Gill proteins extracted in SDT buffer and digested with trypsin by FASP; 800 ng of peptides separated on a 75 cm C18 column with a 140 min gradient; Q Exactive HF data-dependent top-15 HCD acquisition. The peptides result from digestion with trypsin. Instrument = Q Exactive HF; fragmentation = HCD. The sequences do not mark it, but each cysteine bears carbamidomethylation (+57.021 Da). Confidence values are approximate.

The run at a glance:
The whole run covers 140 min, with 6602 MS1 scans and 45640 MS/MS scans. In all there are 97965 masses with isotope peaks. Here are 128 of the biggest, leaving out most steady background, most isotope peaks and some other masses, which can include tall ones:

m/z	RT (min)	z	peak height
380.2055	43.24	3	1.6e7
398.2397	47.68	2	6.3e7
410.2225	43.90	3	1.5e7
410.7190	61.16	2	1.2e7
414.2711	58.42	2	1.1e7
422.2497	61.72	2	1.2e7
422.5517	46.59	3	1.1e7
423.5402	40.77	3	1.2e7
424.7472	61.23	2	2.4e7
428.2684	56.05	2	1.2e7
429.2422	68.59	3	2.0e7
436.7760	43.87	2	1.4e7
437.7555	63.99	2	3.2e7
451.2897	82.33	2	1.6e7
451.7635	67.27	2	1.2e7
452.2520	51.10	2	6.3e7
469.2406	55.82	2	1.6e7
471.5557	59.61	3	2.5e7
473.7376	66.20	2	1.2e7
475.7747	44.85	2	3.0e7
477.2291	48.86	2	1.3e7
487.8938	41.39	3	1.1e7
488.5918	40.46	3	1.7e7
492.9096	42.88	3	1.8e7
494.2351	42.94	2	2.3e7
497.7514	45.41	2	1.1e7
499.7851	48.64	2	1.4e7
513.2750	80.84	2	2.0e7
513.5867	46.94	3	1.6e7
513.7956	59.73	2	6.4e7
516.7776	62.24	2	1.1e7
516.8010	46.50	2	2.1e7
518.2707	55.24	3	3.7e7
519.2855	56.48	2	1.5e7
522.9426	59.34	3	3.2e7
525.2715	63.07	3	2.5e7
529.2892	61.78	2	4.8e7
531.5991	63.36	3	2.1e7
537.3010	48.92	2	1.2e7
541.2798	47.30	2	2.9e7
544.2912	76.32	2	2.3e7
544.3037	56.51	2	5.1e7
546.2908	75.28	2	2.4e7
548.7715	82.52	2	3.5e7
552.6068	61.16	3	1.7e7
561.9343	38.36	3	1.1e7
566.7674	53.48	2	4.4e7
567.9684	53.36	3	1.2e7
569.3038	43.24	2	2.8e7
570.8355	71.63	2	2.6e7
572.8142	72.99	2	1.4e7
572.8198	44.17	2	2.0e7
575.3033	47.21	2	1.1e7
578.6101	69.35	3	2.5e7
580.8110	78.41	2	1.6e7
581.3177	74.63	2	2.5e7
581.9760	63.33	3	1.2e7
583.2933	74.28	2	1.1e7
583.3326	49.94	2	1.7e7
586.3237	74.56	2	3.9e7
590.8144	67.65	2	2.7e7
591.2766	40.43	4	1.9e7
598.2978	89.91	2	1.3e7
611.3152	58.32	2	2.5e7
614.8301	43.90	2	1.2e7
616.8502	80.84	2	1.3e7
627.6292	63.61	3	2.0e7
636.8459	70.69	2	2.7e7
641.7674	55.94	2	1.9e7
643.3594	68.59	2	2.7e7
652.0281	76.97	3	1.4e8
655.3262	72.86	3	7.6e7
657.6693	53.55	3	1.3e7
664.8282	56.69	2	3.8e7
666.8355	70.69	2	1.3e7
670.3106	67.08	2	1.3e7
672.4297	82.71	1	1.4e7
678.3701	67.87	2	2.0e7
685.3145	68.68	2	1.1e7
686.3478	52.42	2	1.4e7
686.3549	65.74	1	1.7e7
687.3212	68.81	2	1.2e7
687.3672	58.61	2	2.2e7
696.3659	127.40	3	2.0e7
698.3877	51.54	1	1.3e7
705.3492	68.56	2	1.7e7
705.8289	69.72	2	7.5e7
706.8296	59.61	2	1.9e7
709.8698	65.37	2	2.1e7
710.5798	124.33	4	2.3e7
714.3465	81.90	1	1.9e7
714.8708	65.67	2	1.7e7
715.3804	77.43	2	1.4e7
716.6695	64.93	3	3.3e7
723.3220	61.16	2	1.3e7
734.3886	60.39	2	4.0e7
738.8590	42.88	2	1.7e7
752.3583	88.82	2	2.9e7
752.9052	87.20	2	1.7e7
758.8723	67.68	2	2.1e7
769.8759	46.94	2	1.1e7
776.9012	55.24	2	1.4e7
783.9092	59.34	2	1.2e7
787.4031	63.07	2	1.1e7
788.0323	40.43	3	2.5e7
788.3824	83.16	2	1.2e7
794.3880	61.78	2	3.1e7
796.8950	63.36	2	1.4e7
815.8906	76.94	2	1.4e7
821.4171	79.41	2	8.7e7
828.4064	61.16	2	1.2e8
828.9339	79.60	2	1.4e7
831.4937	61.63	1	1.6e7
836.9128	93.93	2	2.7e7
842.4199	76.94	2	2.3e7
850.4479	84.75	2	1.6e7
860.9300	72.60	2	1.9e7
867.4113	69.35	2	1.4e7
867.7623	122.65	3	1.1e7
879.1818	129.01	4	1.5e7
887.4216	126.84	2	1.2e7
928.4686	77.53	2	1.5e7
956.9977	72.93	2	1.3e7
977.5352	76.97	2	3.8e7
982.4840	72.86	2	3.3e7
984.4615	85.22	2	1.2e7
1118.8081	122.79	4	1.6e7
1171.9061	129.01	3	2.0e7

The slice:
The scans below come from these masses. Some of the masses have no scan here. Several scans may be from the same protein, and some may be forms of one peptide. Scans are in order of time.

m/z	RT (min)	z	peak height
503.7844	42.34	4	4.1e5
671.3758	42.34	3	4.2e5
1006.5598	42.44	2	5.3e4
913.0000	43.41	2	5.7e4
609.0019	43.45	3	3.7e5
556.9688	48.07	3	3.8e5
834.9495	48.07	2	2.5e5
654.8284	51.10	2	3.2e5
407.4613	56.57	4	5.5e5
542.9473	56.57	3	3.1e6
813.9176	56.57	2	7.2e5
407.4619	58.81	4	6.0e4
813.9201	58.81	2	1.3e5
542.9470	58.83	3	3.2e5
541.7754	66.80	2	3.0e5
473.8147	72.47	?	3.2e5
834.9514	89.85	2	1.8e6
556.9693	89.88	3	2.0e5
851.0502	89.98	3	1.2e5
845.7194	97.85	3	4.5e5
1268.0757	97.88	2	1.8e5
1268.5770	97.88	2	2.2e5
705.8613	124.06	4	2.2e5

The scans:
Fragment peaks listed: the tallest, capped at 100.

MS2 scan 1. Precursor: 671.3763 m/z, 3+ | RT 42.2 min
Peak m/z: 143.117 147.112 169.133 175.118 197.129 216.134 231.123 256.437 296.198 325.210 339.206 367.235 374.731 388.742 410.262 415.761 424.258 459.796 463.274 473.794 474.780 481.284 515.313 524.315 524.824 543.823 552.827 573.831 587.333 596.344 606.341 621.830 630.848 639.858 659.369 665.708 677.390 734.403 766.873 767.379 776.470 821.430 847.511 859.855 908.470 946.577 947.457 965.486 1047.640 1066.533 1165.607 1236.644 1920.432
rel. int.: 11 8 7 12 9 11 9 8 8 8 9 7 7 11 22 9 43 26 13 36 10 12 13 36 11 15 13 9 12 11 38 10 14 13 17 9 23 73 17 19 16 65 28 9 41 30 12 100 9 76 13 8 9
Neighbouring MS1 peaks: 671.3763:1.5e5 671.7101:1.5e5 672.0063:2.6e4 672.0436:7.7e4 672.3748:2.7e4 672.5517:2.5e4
Peak identities: 147.112 y1, 606.341 y6, 677.390 y7, 734.403 y8, 821.430 y9, 908.470 y10, 965.486 y11, 1066.533 y12, 1165.607 y13, 1236.644 y14, 216.134 b2, 481.284 b4, 339.206 b6++, 776.470 b7, 388.742 b7++, 847.511 b8, 424.258 b8++, 946.577 b9, 473.794 b9++, 1047.640 b10, 524.315 b10++, 552.827 b11++, 596.344 b12++, 639.858 b13++, 659.369 y7-H2O, 463.274 b4-H2O, 515.313 b10-H2O++, 543.823 b11-H2O++, 587.333 b12-H2O++, 630.848 b13-H2O++, 665.708 parent-NH3+++, 169.133 internal-PV-CO, 197.129 internal-PV, 296.198 internal-PVV, 367.235 internal-PVVA
Sequences that fit:
#1 SKKHPVVAVTGSSGAGTTTVK	very high
Source protein: Phosphoribulokinase (JAZ07_12800, A0A9E4KE05, Candidatus Thiodiazotropha)

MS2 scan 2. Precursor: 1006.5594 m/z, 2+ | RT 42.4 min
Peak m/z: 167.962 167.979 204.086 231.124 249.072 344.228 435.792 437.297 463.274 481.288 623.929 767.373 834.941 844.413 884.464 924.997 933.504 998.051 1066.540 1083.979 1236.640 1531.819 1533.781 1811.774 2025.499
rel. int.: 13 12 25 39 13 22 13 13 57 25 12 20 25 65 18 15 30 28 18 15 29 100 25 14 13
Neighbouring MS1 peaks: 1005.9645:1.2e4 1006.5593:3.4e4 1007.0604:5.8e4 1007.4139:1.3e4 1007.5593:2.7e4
Same neutral mass as scan 1, at another charge and at about the same time. Recurring here: scan 1's b4, y12 and y14.
Peak identities: 1066.540 y12, 1236.640 y14, 1531.819 y17, 834.941 y18++, 344.228 b3, 481.288 b4, 933.504 b20++, 463.274 b4-H2O, 924.997 b20-NH3++, 998.051 parent-NH3++
Sequences that fit:
#1 SKKHPVVAVTGSSGAGTTTVK	high
Source protein: Phosphoribulokinase (JAZ07_12800, A0A9E4KE05, Candidatus Thiodiazotropha)

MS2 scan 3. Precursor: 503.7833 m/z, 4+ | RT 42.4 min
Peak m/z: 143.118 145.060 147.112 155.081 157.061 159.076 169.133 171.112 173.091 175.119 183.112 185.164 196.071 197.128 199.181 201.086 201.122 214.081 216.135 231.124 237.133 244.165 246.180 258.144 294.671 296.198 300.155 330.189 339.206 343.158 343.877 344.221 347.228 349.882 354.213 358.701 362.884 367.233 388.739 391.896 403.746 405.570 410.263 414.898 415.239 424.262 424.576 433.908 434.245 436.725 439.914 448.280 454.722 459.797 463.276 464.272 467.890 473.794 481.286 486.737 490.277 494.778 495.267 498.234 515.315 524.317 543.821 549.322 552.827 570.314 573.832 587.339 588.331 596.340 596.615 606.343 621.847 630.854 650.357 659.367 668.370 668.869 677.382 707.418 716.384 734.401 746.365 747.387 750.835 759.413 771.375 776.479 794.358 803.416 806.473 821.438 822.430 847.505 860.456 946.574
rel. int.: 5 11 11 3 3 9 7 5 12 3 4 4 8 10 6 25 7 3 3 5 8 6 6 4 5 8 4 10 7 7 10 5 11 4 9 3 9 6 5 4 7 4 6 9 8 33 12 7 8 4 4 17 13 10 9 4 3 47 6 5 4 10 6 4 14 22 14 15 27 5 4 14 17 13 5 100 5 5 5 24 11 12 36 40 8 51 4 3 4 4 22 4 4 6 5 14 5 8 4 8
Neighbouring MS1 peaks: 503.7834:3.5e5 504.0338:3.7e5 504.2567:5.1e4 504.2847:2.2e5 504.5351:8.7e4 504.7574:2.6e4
The same neutral mass as scan 1, in a different charge state and at about the same time. Recurring here: scan 1's b10++, b11++, b12++, y1, y6, y7, y8 and y9.
Peak identities: 147.112 y1, 246.180 y2, 347.228 y3, 448.280 y4, 549.322 y5, 606.343 y6, 677.382 y7, 734.401 y8, 821.438 y9, 216.135 b2, 481.286 b4, 339.206 b6++, 776.479 b7, 388.739 b7++, 847.505 b8, 424.262 b8++, 946.574 b9, 473.794 b9++, 524.317 b10++, 349.882 b10+++, 552.827 b11++, 596.340 b12++, 668.370 b14++, 588.331 y6-H2O, 294.671 y6-H2O++, 659.367 y7-H2O, 330.189 y7-H2O++, 716.384 y8-H2O, 358.701 y8-H2O++, 803.416 y9-H2O, 463.276 b4-H2O, 515.315 b10-H2O++, 543.821 b11-H2O++, 587.339 b12-H2O++, 630.854 b13-H2O++, 143.118 internal-VA-CO, 145.060 internal-GS, 159.076 internal-TG, 169.133 internal-PV-CO, 171.112 internal-VA, 183.112 internal-VT-H2O, 197.128 internal-PV, 201.122 internal-VT, 258.144 internal-VTG, 296.198 internal-PVV, 367.233 internal-PVVA, 668.869 b14++ isotope
Sequences that fit:
#1 SKKHPVVAVTGSSGAGTTTVK	very high
Source protein: Phosphoribulokinase (JAZ07_12800, A0A9E4KE05, Candidatus Thiodiazotropha)

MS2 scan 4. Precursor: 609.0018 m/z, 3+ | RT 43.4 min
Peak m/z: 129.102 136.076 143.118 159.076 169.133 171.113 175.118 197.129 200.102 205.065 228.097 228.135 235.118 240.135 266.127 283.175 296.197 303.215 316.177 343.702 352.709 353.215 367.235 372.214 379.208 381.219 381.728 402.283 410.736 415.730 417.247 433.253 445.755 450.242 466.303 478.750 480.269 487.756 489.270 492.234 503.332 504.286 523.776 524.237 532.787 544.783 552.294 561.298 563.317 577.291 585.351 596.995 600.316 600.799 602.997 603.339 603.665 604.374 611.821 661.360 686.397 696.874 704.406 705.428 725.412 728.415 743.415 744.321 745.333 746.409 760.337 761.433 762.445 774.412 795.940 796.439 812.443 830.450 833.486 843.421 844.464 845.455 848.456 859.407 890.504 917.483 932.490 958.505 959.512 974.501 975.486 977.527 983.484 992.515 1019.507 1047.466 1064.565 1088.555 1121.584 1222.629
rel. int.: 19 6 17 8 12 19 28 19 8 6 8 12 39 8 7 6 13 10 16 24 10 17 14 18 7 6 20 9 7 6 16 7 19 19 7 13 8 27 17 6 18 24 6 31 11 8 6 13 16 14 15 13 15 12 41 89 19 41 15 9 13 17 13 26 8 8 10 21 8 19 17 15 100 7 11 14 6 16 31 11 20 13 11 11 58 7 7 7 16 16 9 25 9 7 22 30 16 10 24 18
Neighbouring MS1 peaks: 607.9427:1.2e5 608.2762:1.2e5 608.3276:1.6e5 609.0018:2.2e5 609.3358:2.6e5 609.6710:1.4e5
Peak identities: 175.118 y1, 303.215 y2, 402.283 y3, 503.332 y4, 604.374 y5, 705.428 y6, 353.215 y6++, 762.445 y7, 381.728 y7++, 833.486 y8, 417.247 y8++, 890.504 y9, 445.755 y9++, 977.527 y10, 489.270 y10++, 1064.565 y11, 532.787 y11++, 1121.584 y12, 561.298 y12++, 1222.629 y13, 611.821 y13++, 661.360 y14++, 696.874 y15++, 746.409 y16++, 795.940 y17++, 844.464 y18++, 563.317 y18+++, 235.118 b2, 433.253 b4, 504.286 b5, 704.406 b7, 352.709 b7++, 761.433 b8, 381.219 b8++, 848.456 b9, 992.515 b11, 959.512 y10-H2O, 480.269 y10-H2O++, 523.776 y11-H2O++, 552.294 y12-H2O++, 316.177 b3-H2O, 585.351 b6-H2O, 686.397 b7-H2O, 343.702 b7-H2O++, 743.415 b8-H2O, 372.214 b8-H2O++, 830.450 b9-H2O, 415.730 b9-H2O++, 917.483 b10-H2O, 974.501 b11-H2O, 487.756 b11-H2O++, 602.997 parent-H2O+++, 143.118 internal-VA-CO, 159.076 internal-TG, 169.133 internal-PV-CO, 171.113 internal-VA, 197.129 internal-PV, 296.197 internal-PVV, 367.235 internal-PVVA, 466.303 internal-PVVAV, 796.439 y17++ isotope
Sequences that fit:
#1 HPVVAVTGSSGAGTTTVKR	very high
Source protein: Phosphoribulokinase (JAZ07_12800, A0A9E4KE05, Candidatus Thiodiazotropha)

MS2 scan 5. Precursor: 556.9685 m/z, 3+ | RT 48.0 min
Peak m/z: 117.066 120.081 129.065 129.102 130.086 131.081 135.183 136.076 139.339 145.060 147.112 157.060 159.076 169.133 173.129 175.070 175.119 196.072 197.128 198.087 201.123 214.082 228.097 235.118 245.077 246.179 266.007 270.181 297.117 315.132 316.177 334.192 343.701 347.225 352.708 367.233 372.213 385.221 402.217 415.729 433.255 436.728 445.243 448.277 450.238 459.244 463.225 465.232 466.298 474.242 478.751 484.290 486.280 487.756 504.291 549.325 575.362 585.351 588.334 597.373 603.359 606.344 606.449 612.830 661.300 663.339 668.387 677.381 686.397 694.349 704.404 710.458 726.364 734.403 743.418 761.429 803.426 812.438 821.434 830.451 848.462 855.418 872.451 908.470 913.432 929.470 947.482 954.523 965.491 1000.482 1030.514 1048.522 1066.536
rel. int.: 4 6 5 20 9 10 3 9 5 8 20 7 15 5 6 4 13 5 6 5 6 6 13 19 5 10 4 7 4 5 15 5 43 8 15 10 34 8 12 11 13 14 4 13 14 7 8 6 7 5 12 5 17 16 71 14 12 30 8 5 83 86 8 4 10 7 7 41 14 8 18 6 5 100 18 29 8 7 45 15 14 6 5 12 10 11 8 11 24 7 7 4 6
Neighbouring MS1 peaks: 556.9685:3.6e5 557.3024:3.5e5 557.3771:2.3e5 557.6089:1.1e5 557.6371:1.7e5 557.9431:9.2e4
Relative to scan 4, this peptide measures about 156.10 Da lighter. Shared peaks include scan 4's b2, b4, b5, b7, b7++, b8 and b9. Shifted by that mass: that scan's y2 to 147.112 (y1 here), y3 to 246.179 (y2 here), y4 to 347.225 (y3 here), y5 to 448.277 (y4 here), y6 to 549.325 (y5 here).
Peak identities: 147.112 y1, 246.179 y2, 347.225 y3, 448.277 y4, 549.325 y5, 606.344 y6, 677.381 y7, 734.403 y8, 821.434 y9, 908.470 y10, 965.491 y11, 1066.536 y12, 235.118 b2, 433.255 b4, 504.291 b5, 603.359 b6, 704.404 b7, 352.708 b7++, 761.429 b8, 848.462 b9, 129.102 y1-H2O, 130.086 y1-NH3, 588.334 y6-H2O, 803.426 y9-H2O, 402.217 y9-H2O++, 947.482 y11-H2O, 474.242 y11-H2O++, 1048.522 y12-H2O, 316.177 b3-H2O, 486.280 b5-H2O, 585.351 b6-H2O, 686.397 b7-H2O, 343.701 b7-H2O++, 743.418 b8-H2O, 372.213 b8-H2O++, 830.451 b9-H2O, 415.729 b9-H2O++, 459.244 b10-H2O++, 487.756 b11-H2O++, 575.362 a6, 117.066 internal-GS-CO, 129.065 internal-GA, 131.081 internal-TG-CO, 145.060 internal-GS, 157.060 internal-SS-H2O, 159.076 internal-TG, 169.133 internal-PV-CO, 173.129 internal-VT-CO, 175.070 internal-SS, 197.128 internal-PV, 201.123 internal-VT, 270.181 internal-VVA, 367.233 internal-PVVA, 466.298 internal-PVVAV
Sequences that fit:
#1 HPVVAVTGSSGAGTTTVK	very high
Source protein: Phosphoribulokinase (JAZ07_12800, A0A9E4KE05, Candidatus Thiodiazotropha)

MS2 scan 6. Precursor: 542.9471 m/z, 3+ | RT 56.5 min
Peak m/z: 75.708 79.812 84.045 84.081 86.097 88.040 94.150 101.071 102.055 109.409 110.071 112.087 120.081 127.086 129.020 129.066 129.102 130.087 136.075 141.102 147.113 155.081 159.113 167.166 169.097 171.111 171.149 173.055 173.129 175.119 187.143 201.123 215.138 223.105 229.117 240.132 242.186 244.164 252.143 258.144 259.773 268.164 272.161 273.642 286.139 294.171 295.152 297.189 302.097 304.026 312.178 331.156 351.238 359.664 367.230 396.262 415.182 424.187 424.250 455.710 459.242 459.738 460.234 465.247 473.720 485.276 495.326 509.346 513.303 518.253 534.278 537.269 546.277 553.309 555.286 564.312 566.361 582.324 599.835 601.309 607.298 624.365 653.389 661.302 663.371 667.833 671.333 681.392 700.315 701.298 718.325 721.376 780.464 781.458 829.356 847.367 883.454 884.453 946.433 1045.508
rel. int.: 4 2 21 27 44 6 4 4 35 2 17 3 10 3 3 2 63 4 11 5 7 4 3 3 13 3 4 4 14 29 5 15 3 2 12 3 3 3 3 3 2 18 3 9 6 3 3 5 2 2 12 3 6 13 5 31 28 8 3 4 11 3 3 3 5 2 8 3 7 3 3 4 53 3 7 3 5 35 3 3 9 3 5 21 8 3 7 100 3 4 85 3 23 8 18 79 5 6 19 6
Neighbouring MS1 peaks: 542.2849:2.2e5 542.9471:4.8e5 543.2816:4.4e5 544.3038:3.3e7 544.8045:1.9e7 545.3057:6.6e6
Peak identities: 175.119 y1, 312.178 y2, 459.242 y3, 546.277 y4, 273.642 y4++, 661.302 y5, 331.156 y5++, 718.325 y6, 359.664 y6++, 847.367 y7, 424.187 y7++, 946.433 y8, 473.720 y8++, 1045.508 y9, 607.298 y11++, 173.055 b2, 286.139 b3, 582.324 b6, 681.392 b7, 780.464 b8, 295.152 y2-NH3, 700.315 y6-H2O, 701.298 y6-NH3, 829.356 y7-H2O, 415.182 y7-H2O++, 564.312 b6-H2O, 88.040 a1, 258.144 a3, 537.269 parent-NH3+++, 141.102 internal-PA-CO, 169.097 internal-PA, 171.111 internal-GI, 201.123 internal-VE-CO, 229.117 internal-VE, 242.186 internal-IK, 268.164 internal-PAV, 297.189 internal-KPA, 302.097 internal-EGD, 367.230 internal-PAVV, 396.262 internal-GIKP, 84.045 E-H2O immonium, 84.081 K-NH3 immonium, 86.097 L/I immonium, 102.055 E immonium, 110.071 H immonium, 112.087 R-NH3 immonium, 120.081 F immonium
Sequences that fit:
#1 DGIKPAVVEGDSFHR	very high
Source protein: Phosphoribulokinase (JAZ07_12800, A0A9E4KE05, Candidatus Thiodiazotropha)

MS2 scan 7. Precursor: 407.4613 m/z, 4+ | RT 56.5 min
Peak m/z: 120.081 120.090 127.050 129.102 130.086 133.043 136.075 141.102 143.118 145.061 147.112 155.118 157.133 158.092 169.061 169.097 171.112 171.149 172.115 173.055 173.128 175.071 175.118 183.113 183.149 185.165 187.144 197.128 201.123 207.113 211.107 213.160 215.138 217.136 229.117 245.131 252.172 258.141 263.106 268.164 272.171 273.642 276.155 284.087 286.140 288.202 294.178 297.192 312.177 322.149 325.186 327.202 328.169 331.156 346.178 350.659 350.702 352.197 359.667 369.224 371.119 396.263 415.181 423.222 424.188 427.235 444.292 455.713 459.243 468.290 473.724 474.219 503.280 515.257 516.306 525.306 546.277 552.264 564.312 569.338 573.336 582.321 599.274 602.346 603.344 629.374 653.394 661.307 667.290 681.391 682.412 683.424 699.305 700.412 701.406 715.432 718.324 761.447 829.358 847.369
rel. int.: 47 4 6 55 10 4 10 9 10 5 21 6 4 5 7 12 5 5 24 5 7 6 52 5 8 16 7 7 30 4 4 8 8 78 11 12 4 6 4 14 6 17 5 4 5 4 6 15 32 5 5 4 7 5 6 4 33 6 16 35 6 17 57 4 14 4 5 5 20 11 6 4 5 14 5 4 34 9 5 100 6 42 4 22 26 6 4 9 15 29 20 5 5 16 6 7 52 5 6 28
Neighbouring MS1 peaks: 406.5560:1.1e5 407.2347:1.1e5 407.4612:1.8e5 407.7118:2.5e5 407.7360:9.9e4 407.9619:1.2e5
The same neutral mass as scan 6, in a different charge state and at about the same time. Shared peaks include that scan's y4++, y5, y5++, y6, y6++, y7, y7++ and y8++.
Peak identities: 175.118 y1, 312.177 y2, 459.243 y3, 546.277 y4, 273.642 y4++, 661.307 y5, 331.156 y5++, 718.324 y6, 359.667 y6++, 847.369 y7, 424.188 y7++, 473.724 y8++, 173.055 b2, 286.140 b3, 582.321 b6, 681.391 b7, 158.092 y1-NH3, 322.149 y5-H2O++, 350.659 y6-H2O++, 829.358 y7-H2O, 415.181 y7-H2O++, 564.312 b6-H2O, 145.061 a2, 258.141 a3, 653.394 a7, 268.164 internal-PAV, 297.192 internal-KPA, 396.263 internal-GIKP, 120.081 F immonium
Sequences that fit:
#1 DGIKPAVVEGDSFHR	very high
Source protein: Phosphoribulokinase (JAZ07_12800, A0A9E4KE05, Candidatus Thiodiazotropha)

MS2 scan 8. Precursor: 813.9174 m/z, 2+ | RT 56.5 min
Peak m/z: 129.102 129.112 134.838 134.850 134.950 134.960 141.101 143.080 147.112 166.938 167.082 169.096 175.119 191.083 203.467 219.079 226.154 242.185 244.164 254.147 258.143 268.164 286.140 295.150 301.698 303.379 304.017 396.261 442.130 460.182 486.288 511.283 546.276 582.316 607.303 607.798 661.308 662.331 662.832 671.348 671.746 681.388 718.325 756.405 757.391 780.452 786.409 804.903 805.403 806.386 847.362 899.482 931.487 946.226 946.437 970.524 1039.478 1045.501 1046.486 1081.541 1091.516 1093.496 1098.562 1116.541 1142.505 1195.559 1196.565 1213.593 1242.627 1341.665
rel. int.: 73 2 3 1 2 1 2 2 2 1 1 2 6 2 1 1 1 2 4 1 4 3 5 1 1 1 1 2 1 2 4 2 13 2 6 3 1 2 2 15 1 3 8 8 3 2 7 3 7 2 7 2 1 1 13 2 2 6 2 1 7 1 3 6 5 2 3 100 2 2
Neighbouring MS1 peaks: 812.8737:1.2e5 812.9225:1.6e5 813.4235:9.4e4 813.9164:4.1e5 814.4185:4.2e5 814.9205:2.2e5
Same neutral mass as scan 6, in a different charge state and at about the same time. The peaks in common include that scan's y1, y4, y5, y6, y7, y8, y9 and y11++.
Peak identities: 175.119 y1, 546.276 y4, 661.308 y5, 718.325 y6, 847.362 y7, 946.437 y8, 1045.501 y9, 1116.541 y10, 1213.593 y11, 607.303 y11++, 1341.665 y12, 671.348 y12++, 756.405 y14++, 286.140 b3, 511.283 b5, 582.316 b6, 681.388 b7, 780.452 b8, 1081.541 b11, 295.150 y2-NH3, 1196.565 y11-NH3, 662.331 y12-H2O++, 662.832 y12-NH3++, 258.143 a3, 804.903 parent-H2O++, 805.403 parent-NH3++, 141.101 internal-PA-CO, 169.096 internal-PA, 226.154 internal-KP, 242.185 internal-IK, 268.164 internal-PAV, 396.261 internal-GIKP, 129.112 R immonium
Sequences that fit:
#1 DGIKPAVVEGDSFHR	very high
Source protein: Phosphoribulokinase (JAZ07_12800, A0A9E4KE05, Candidatus Thiodiazotropha)

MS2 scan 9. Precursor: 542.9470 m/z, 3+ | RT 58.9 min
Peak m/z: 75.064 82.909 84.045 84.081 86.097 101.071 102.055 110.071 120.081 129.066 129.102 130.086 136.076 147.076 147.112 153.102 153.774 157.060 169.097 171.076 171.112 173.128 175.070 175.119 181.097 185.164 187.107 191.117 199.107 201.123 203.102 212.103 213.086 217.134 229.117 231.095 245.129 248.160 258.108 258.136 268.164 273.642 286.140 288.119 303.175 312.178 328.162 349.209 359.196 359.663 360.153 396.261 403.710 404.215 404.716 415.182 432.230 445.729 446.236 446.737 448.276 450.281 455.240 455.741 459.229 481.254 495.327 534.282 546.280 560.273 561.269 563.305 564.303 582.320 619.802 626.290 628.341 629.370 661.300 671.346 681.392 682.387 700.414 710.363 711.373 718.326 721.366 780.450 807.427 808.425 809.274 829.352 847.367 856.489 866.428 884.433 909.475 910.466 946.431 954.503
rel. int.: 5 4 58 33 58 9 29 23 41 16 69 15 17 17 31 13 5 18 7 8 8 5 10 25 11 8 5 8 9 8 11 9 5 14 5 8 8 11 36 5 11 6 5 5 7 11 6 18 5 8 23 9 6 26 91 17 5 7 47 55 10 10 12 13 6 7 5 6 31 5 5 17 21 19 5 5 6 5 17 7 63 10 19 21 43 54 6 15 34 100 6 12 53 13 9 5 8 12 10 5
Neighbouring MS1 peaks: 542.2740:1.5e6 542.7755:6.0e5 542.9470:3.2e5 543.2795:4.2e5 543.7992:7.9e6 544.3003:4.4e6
Same precursor as scan 6, but 2 min later. The peaks in common include that scan's y2, y4, y4++, y5, y6, y6++, y7 and y8.
Peak identities: 175.119 y1, 312.178 y2, 546.280 y4, 273.642 y4++, 661.300 y5, 718.326 y6, 359.663 y6++, 847.367 y7, 946.431 y8, 671.346 y12++, 286.140 b3, 582.320 b6, 681.392 b7, 780.450 b8, 829.352 y7-H2O, 415.182 y7-H2O++, 199.107 b4-NH3++, 564.303 b6-H2O, 446.737 b9-NH3++, 268.164 internal-PAV, 396.261 internal-GIKP, 84.045 E-H2O immonium, 84.081 K-NH3 immonium, 86.097 L/I immonium, 102.055 E immonium, 110.071 H immonium, 120.081 F immonium
Sequences that fit:
#1 DGIKPAVVEGDSFHR	very high
Source protein: Phosphoribulokinase (JAZ07_12800, A0A9E4KE05, Candidatus Thiodiazotropha)

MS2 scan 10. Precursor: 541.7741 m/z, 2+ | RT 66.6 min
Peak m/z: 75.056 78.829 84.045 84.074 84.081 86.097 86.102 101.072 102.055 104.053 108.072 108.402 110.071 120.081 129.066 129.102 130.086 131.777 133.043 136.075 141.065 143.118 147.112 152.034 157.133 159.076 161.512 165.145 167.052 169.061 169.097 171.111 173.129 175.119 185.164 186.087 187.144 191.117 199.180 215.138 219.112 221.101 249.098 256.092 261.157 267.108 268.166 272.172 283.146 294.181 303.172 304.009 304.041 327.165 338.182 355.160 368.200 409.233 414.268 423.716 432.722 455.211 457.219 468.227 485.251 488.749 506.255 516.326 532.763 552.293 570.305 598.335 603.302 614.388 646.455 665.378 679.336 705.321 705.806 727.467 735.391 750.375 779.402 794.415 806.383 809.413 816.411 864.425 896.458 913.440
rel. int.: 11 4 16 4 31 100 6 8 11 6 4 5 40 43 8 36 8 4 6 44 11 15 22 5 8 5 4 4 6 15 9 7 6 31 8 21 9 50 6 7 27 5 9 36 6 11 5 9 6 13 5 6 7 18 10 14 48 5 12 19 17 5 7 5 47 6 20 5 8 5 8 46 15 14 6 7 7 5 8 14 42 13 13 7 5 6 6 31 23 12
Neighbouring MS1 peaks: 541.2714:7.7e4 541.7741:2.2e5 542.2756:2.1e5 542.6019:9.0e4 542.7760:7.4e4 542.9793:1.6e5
Peak identities: 175.119 y1, 338.182 y2, 485.251 y3, 598.335 y4, 735.391 y5, 368.200 y5++, 864.425 y6, 432.722 y6++, 506.255 y7++, 219.112 b2, 468.227 y3-NH3, 423.716 y6-H2O++, 191.117 a2, 532.763 parent-H2O++, 249.098 internal-EH-H2O, 267.108 internal-EH, 84.045 E-H2O immonium, 86.097 L/I immonium, 102.055 E immonium, 110.071 H immonium, 120.081 F immonium, 136.075 Y immonium
Sequences that fit:
#1 AFEHIFYR	very high
Source protein: Phosphoribulokinase (JAZ07_12800, A0A9E4KE05, Candidatus Thiodiazotropha)

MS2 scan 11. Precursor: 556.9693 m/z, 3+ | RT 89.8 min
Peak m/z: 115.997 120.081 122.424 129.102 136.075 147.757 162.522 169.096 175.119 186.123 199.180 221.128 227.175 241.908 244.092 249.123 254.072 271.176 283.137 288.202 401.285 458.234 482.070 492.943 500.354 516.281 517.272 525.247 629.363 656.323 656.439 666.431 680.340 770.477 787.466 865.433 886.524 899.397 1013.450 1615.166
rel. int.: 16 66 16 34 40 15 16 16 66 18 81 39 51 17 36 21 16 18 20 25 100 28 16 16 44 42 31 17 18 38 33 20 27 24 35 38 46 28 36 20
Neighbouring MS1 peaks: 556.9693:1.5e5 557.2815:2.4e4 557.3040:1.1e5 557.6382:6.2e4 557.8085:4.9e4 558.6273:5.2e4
Peak identities: 175.119 y1, 288.202 y2, 401.285 y3, 500.354 y4, 656.439 y6, 770.477 y7, 227.175 b2, 656.323 b6, 899.397 b9, 1013.450 b10, 271.176 y2-NH3, 199.180 a2, 244.092 internal-DQ
Sequences that fit:
#1 LLDQGEAGDNVGVLLR	very high
Source protein: Elongation factor Tu (tuf, A0A9E4KHZ6, Candidatus Thiodiazotropha)

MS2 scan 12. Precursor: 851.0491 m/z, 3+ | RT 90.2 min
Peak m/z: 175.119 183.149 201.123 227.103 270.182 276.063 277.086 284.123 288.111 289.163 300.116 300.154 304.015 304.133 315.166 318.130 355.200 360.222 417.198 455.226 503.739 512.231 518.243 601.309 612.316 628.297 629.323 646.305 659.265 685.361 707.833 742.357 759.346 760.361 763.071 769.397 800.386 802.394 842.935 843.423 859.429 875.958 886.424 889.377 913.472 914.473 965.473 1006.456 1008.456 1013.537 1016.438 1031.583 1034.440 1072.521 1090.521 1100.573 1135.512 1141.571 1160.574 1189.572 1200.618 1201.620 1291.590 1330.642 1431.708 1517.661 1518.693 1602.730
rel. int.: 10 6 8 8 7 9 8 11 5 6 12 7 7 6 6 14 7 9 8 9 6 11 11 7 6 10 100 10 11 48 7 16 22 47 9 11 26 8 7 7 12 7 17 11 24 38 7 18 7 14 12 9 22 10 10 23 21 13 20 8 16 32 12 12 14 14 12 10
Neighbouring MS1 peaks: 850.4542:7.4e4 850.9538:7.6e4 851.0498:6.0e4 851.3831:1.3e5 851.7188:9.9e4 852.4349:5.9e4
Peak identities: 360.222 y3, 629.323 y6, 315.166 y6++, 760.361 y7, 859.429 y8, 1006.456 y9, 503.739 y9++, 1135.512 y10, 1291.590 y12, 759.346 y14++, 318.130 b3, 417.198 b4, 518.243 b5, 646.305 b7, 1034.440 b10, 742.357 y7-H2O, 1008.456 y19-H2O++, 300.116 b3-H2O, 628.297 b7-H2O, 1016.438 b10-H2O, 284.123 internal-PEG, 512.231 internal-PEGVE, 659.265 internal-PEGVEM[+15.9949]
Sequences that fit:
#1 TTDVTGACDLPEGVEM[+15.9949]VMPGDNVK	very high
Source protein: Elongation factor Tu (tuf, A0A9E4KHZ6, Candidatus Thiodiazotropha)

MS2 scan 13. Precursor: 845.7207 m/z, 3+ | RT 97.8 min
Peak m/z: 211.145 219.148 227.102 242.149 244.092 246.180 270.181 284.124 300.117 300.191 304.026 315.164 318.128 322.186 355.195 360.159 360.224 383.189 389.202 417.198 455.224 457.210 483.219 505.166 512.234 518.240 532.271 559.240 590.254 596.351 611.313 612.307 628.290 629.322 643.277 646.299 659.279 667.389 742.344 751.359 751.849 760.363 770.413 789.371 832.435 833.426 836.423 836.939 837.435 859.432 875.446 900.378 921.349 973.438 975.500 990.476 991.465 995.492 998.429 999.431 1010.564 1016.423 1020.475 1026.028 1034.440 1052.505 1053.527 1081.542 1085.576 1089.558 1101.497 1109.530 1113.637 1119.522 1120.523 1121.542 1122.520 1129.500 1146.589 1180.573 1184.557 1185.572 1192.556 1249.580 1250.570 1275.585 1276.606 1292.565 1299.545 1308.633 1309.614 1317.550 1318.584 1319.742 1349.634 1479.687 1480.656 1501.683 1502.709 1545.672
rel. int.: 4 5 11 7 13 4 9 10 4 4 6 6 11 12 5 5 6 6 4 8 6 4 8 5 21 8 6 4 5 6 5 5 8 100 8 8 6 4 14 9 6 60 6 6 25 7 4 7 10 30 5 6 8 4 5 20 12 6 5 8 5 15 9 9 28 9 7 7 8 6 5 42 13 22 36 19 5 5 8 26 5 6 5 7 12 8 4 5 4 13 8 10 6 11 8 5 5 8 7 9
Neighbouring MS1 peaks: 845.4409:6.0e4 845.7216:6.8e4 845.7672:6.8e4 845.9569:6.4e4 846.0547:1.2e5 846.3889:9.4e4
Against scan 12, the neutral mass is about 15.99 Da lighter. Recurring here: that scan's b5, b7, b10, y3, y6, y6++, y7 and y8. Moved by the same mass, divided by the ion's charge: that scan's y9 to 990.476, y10 to 1119.522, y12 to 1275.585, y14++ to 751.359.
Peak identities: 246.180 y2, 360.224 y3, 532.271 y5, 629.322 y6, 315.164 y6++, 760.363 y7, 859.432 y8, 990.476 y9, 1119.522 y10, 1275.585 y12, 1501.683 y14, 751.359 y14++, 1109.530 y21++, 318.128 b3, 417.198 b4, 518.240 b5, 646.299 b7, 921.349 b9, 1034.440 b10, 1317.550 b13, 1545.672 b15, 611.313 y6-H2O, 612.307 y6-NH3, 742.344 y7-H2O, 973.438 y9-NH3, 1101.497 y10-H2O, 300.117 b3-H2O, 628.290 b7-H2O, 1016.423 b10-H2O, 1299.545 b13-H2O, 389.202 a4, 211.145 internal-LP, 227.102 internal-PE, 284.124 internal-PEG, 360.159 internal-VEM, 383.189 internal-PEGV, 483.219 internal-PGDNV, 512.234 internal-PEGVE, 643.277 internal-PEGVEM
Sequences that fit:
#1 TTDVTGACDLPEGVEMVMPGDNVK	very high
Source protein: Elongation factor Tu (tuf, A0A9E4KHZ6, Candidatus Thiodiazotropha)
Looks chimeric with: VGILQAGGYPANIDFR, 2+, precursor 845.95. Ions: 270.181 b3, 322.186 y2, 995.492 y8, 1052.505 y9, 1180.573 y11, 1308.633 y12

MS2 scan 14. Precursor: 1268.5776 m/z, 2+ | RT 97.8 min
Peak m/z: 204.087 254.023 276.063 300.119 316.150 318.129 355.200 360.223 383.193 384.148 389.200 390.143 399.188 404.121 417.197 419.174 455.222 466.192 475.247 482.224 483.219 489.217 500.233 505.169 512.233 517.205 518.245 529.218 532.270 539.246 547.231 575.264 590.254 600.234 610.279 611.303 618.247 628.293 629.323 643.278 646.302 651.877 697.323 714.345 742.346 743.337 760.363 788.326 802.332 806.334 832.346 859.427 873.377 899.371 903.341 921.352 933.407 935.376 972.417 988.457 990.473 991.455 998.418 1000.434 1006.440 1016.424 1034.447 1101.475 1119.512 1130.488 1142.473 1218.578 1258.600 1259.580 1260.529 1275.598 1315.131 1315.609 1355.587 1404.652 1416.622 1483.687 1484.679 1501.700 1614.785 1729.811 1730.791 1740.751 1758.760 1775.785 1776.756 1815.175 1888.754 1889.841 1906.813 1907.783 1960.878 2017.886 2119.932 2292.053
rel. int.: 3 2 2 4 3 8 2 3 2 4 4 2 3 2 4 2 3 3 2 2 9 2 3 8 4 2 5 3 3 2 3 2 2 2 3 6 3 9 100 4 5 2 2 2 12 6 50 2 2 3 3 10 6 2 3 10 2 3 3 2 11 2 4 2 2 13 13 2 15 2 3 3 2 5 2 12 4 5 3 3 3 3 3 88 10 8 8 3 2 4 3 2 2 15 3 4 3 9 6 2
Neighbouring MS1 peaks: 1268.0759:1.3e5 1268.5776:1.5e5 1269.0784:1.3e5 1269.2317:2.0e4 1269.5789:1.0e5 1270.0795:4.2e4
Peak identities: 360.223 y3, 475.247 y4, 532.270 y5, 629.323 y6, 760.363 y7, 859.427 y8, 990.473 y9, 1119.512 y10, 1218.578 y11, 1275.598 y12, 1404.652 y13, 1501.700 y14, 1614.785 y15, 1729.811 y16, 1889.841 y17, 1960.878 y18, 2017.886 y19, 318.129 b3, 417.197 b4, 518.245 b5, 575.264 b6, 646.302 b7, 806.334 b8, 921.352 b9, 1034.447 b10, 1260.529 b12, 1416.622 b14, 1775.785 b17, 1906.813 b18, 611.303 y6-H2O, 742.346 y7-H2O, 743.337 y7-NH3, 1483.687 y14-H2O, 1484.679 y14-NH3, 972.417 y18-NH3++, 1000.434 y19-H2O++, 300.119 b3-H2O, 399.188 b4-H2O, 500.233 b5-H2O, 628.293 b7-H2O, 788.326 b8-H2O, 903.341 b9-H2O, 1016.424 b10-H2O, 389.200 a4, 1006.440 a10, 276.063 internal-CD, 316.150 internal-TDV, 383.193 internal-PEGV, 384.148 internal-PGDN, 390.143 internal-TGAC, 404.121 internal-GACD, 483.219 internal-PGDNV, 512.233 internal-PEGVE
Sequences that fit:
#1 TTDVTGACDLPEGVEMVMPGDNVK via the M+1 peak	very high
Source protein: Elongation factor Tu (tuf, A0A9E4KHZ6, Candidatus Thiodiazotropha)

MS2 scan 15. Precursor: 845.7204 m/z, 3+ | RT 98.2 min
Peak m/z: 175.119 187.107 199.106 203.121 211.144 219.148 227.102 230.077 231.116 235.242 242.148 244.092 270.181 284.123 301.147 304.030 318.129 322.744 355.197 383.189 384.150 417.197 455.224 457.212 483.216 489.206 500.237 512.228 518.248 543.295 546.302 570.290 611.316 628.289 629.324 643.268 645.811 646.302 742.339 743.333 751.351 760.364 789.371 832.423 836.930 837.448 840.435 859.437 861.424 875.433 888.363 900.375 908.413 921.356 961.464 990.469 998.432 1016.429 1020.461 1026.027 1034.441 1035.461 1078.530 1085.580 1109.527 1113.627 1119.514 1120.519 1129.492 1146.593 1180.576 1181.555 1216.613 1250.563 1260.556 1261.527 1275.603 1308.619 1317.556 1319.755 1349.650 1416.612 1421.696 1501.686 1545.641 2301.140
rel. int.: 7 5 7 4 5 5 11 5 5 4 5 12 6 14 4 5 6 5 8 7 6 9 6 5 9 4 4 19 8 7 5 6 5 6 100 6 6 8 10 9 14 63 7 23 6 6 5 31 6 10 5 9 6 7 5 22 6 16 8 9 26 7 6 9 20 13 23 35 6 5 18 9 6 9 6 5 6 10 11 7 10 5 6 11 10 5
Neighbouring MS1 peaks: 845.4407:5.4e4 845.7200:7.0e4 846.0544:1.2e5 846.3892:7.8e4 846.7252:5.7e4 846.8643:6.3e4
The same precursor as scan 13 and at about the same time. Recurring here: that scan's y6, y7, y8, y9, y10, y12, y14 and y14++.
Peak identities: 629.324 y6, 760.364 y7, 859.437 y8, 990.469 y9, 1119.514 y10, 1275.603 y12, 1501.686 y14, 751.351 y14++, 318.129 b3, 417.197 b4, 518.248 b5, 646.302 b7, 921.356 b9, 1034.441 b10, 1317.556 b13, 1416.612 b14, 611.316 y6-H2O, 743.333 y7-NH3, 742.339 y14-H2O++, 500.237 b5-H2O, 628.289 b7-H2O, 1016.429 b10-H2O, 199.106 internal-PE-CO, 203.121 internal-MV-CO, 211.144 internal-LP, 227.102 internal-PE, 230.077 internal-DN, 231.116 internal-MV, 284.123 internal-PEG, 383.189 internal-PEGV, 384.150 internal-PGDN, 483.216 internal-PGDNV
Sequences that fit:
#1 TTDVTGACDLPEGVEMVMPGDNVK	very high
Source protein: Elongation factor Tu (tuf, A0A9E4KHZ6, Candidatus Thiodiazotropha)

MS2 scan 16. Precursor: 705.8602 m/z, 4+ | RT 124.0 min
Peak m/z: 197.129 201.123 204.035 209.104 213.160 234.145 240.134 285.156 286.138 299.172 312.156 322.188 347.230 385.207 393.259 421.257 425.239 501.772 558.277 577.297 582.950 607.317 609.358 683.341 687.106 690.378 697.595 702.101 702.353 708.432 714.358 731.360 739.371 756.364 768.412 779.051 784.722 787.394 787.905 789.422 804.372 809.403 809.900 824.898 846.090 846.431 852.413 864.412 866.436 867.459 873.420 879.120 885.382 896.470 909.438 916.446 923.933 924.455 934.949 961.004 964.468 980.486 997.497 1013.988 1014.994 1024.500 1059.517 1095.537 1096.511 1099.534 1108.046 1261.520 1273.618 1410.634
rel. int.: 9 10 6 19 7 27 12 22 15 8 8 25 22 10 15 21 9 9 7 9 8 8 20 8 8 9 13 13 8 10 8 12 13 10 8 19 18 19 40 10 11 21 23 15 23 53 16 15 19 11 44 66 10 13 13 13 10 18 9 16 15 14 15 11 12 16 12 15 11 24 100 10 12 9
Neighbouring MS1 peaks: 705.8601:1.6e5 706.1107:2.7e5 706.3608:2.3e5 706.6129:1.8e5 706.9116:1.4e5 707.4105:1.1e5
Peak identities: 234.145 y2, 347.230 y3, 609.358 y5, 708.432 y6, 997.497 y8, 1273.618 y10, 756.364 y12++, 824.898 y13++, 873.420 y14++, 923.933 y15++, 980.486 y16++, 1059.517 y18++, 1108.046 y19++, 784.722 y20+++, 846.090 y22+++, 879.120 y23+++, 285.156 b3, 864.412 y14-H2O++, 1014.994 y17-H2O++, 1099.534 y19-NH3++, 201.123 internal-SI, 209.104 internal-AH, 213.160 internal-VL, 322.188 internal-LAH, 421.257 internal-VLAH, 846.431 y22+++ isotope
Sequences that fit:
#1 GQVLAHPASITPHTHFECEVYVLSK	very high
Source protein: Elongation factor Tu (tuf, A0A9E4KHZ6, Candidatus Thiodiazotropha)

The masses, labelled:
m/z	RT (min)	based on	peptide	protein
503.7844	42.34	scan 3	SKKHPVVAVTGSSGAGTTTVK	Phosphoribulokinase (A0A9E4KE05)
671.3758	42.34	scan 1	SKKHPVVAVTGSSGAGTTTVK	Phosphoribulokinase (A0A9E4KE05)
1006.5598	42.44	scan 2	SKKHPVVAVTGSSGAGTTTVK	Phosphoribulokinase (A0A9E4KE05)
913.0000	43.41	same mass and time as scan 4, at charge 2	HPVVAVTGSSGAGTTTVKR	Phosphoribulokinase (A0A9E4KE05)
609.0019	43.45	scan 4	HPVVAVTGSSGAGTTTVKR	Phosphoribulokinase (A0A9E4KE05)
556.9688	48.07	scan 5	HPVVAVTGSSGAGTTTVK	Phosphoribulokinase (A0A9E4KE05)
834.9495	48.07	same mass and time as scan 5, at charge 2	HPVVAVTGSSGAGTTTVK	Phosphoribulokinase (A0A9E4KE05)
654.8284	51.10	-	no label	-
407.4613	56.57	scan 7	DGIKPAVVEGDSFHR	Phosphoribulokinase (A0A9E4KE05)
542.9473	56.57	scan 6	DGIKPAVVEGDSFHR	Phosphoribulokinase (A0A9E4KE05)
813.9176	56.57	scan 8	DGIKPAVVEGDSFHR	Phosphoribulokinase (A0A9E4KE05)
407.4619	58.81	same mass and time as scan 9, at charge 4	DGIKPAVVEGDSFHR	Phosphoribulokinase (A0A9E4KE05)
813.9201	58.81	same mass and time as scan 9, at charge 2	DGIKPAVVEGDSFHR	Phosphoribulokinase (A0A9E4KE05)
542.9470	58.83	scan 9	DGIKPAVVEGDSFHR	Phosphoribulokinase (A0A9E4KE05)
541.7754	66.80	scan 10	AFEHIFYR	Phosphoribulokinase (A0A9E4KE05)
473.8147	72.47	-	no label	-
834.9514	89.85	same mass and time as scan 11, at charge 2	LLDQGEAGDNVGVLLR	tuf
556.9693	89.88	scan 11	LLDQGEAGDNVGVLLR	tuf
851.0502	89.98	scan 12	TTDVTGACDLPEGVEM[+15.9949]VMPGDNVK	tuf
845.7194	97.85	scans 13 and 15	TTDVTGACDLPEGVEMVMPGDNVK	tuf
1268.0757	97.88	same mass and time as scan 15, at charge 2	TTDVTGACDLPEGVEMVMPGDNVK	tuf
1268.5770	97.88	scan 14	TTDVTGACDLPEGVEMVMPGDNVK via the M+1 peak	tuf
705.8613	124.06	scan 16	GQVLAHPASITPHTHFECEVYVLSK	tuf

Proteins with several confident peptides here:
- Scans 1, 2, 3, 4, 5, 6, 7, 8, 9 and 10: 5 peptides of Phosphoribulokinase (JAZ07_12800, A0A9E4KE05, Candidatus Thiodiazotropha). These scans cover residues 2-46 of its 290 residues.
- Scans 11, 12, 13, 14, 15 and 16: 3 peptides of Elongation factor Tu (tuf, A0A9E4KHZ6, Candidatus Thiodiazotropha). These scans cover residues 267-282, 292-316 and 337-360 of its 362 residues.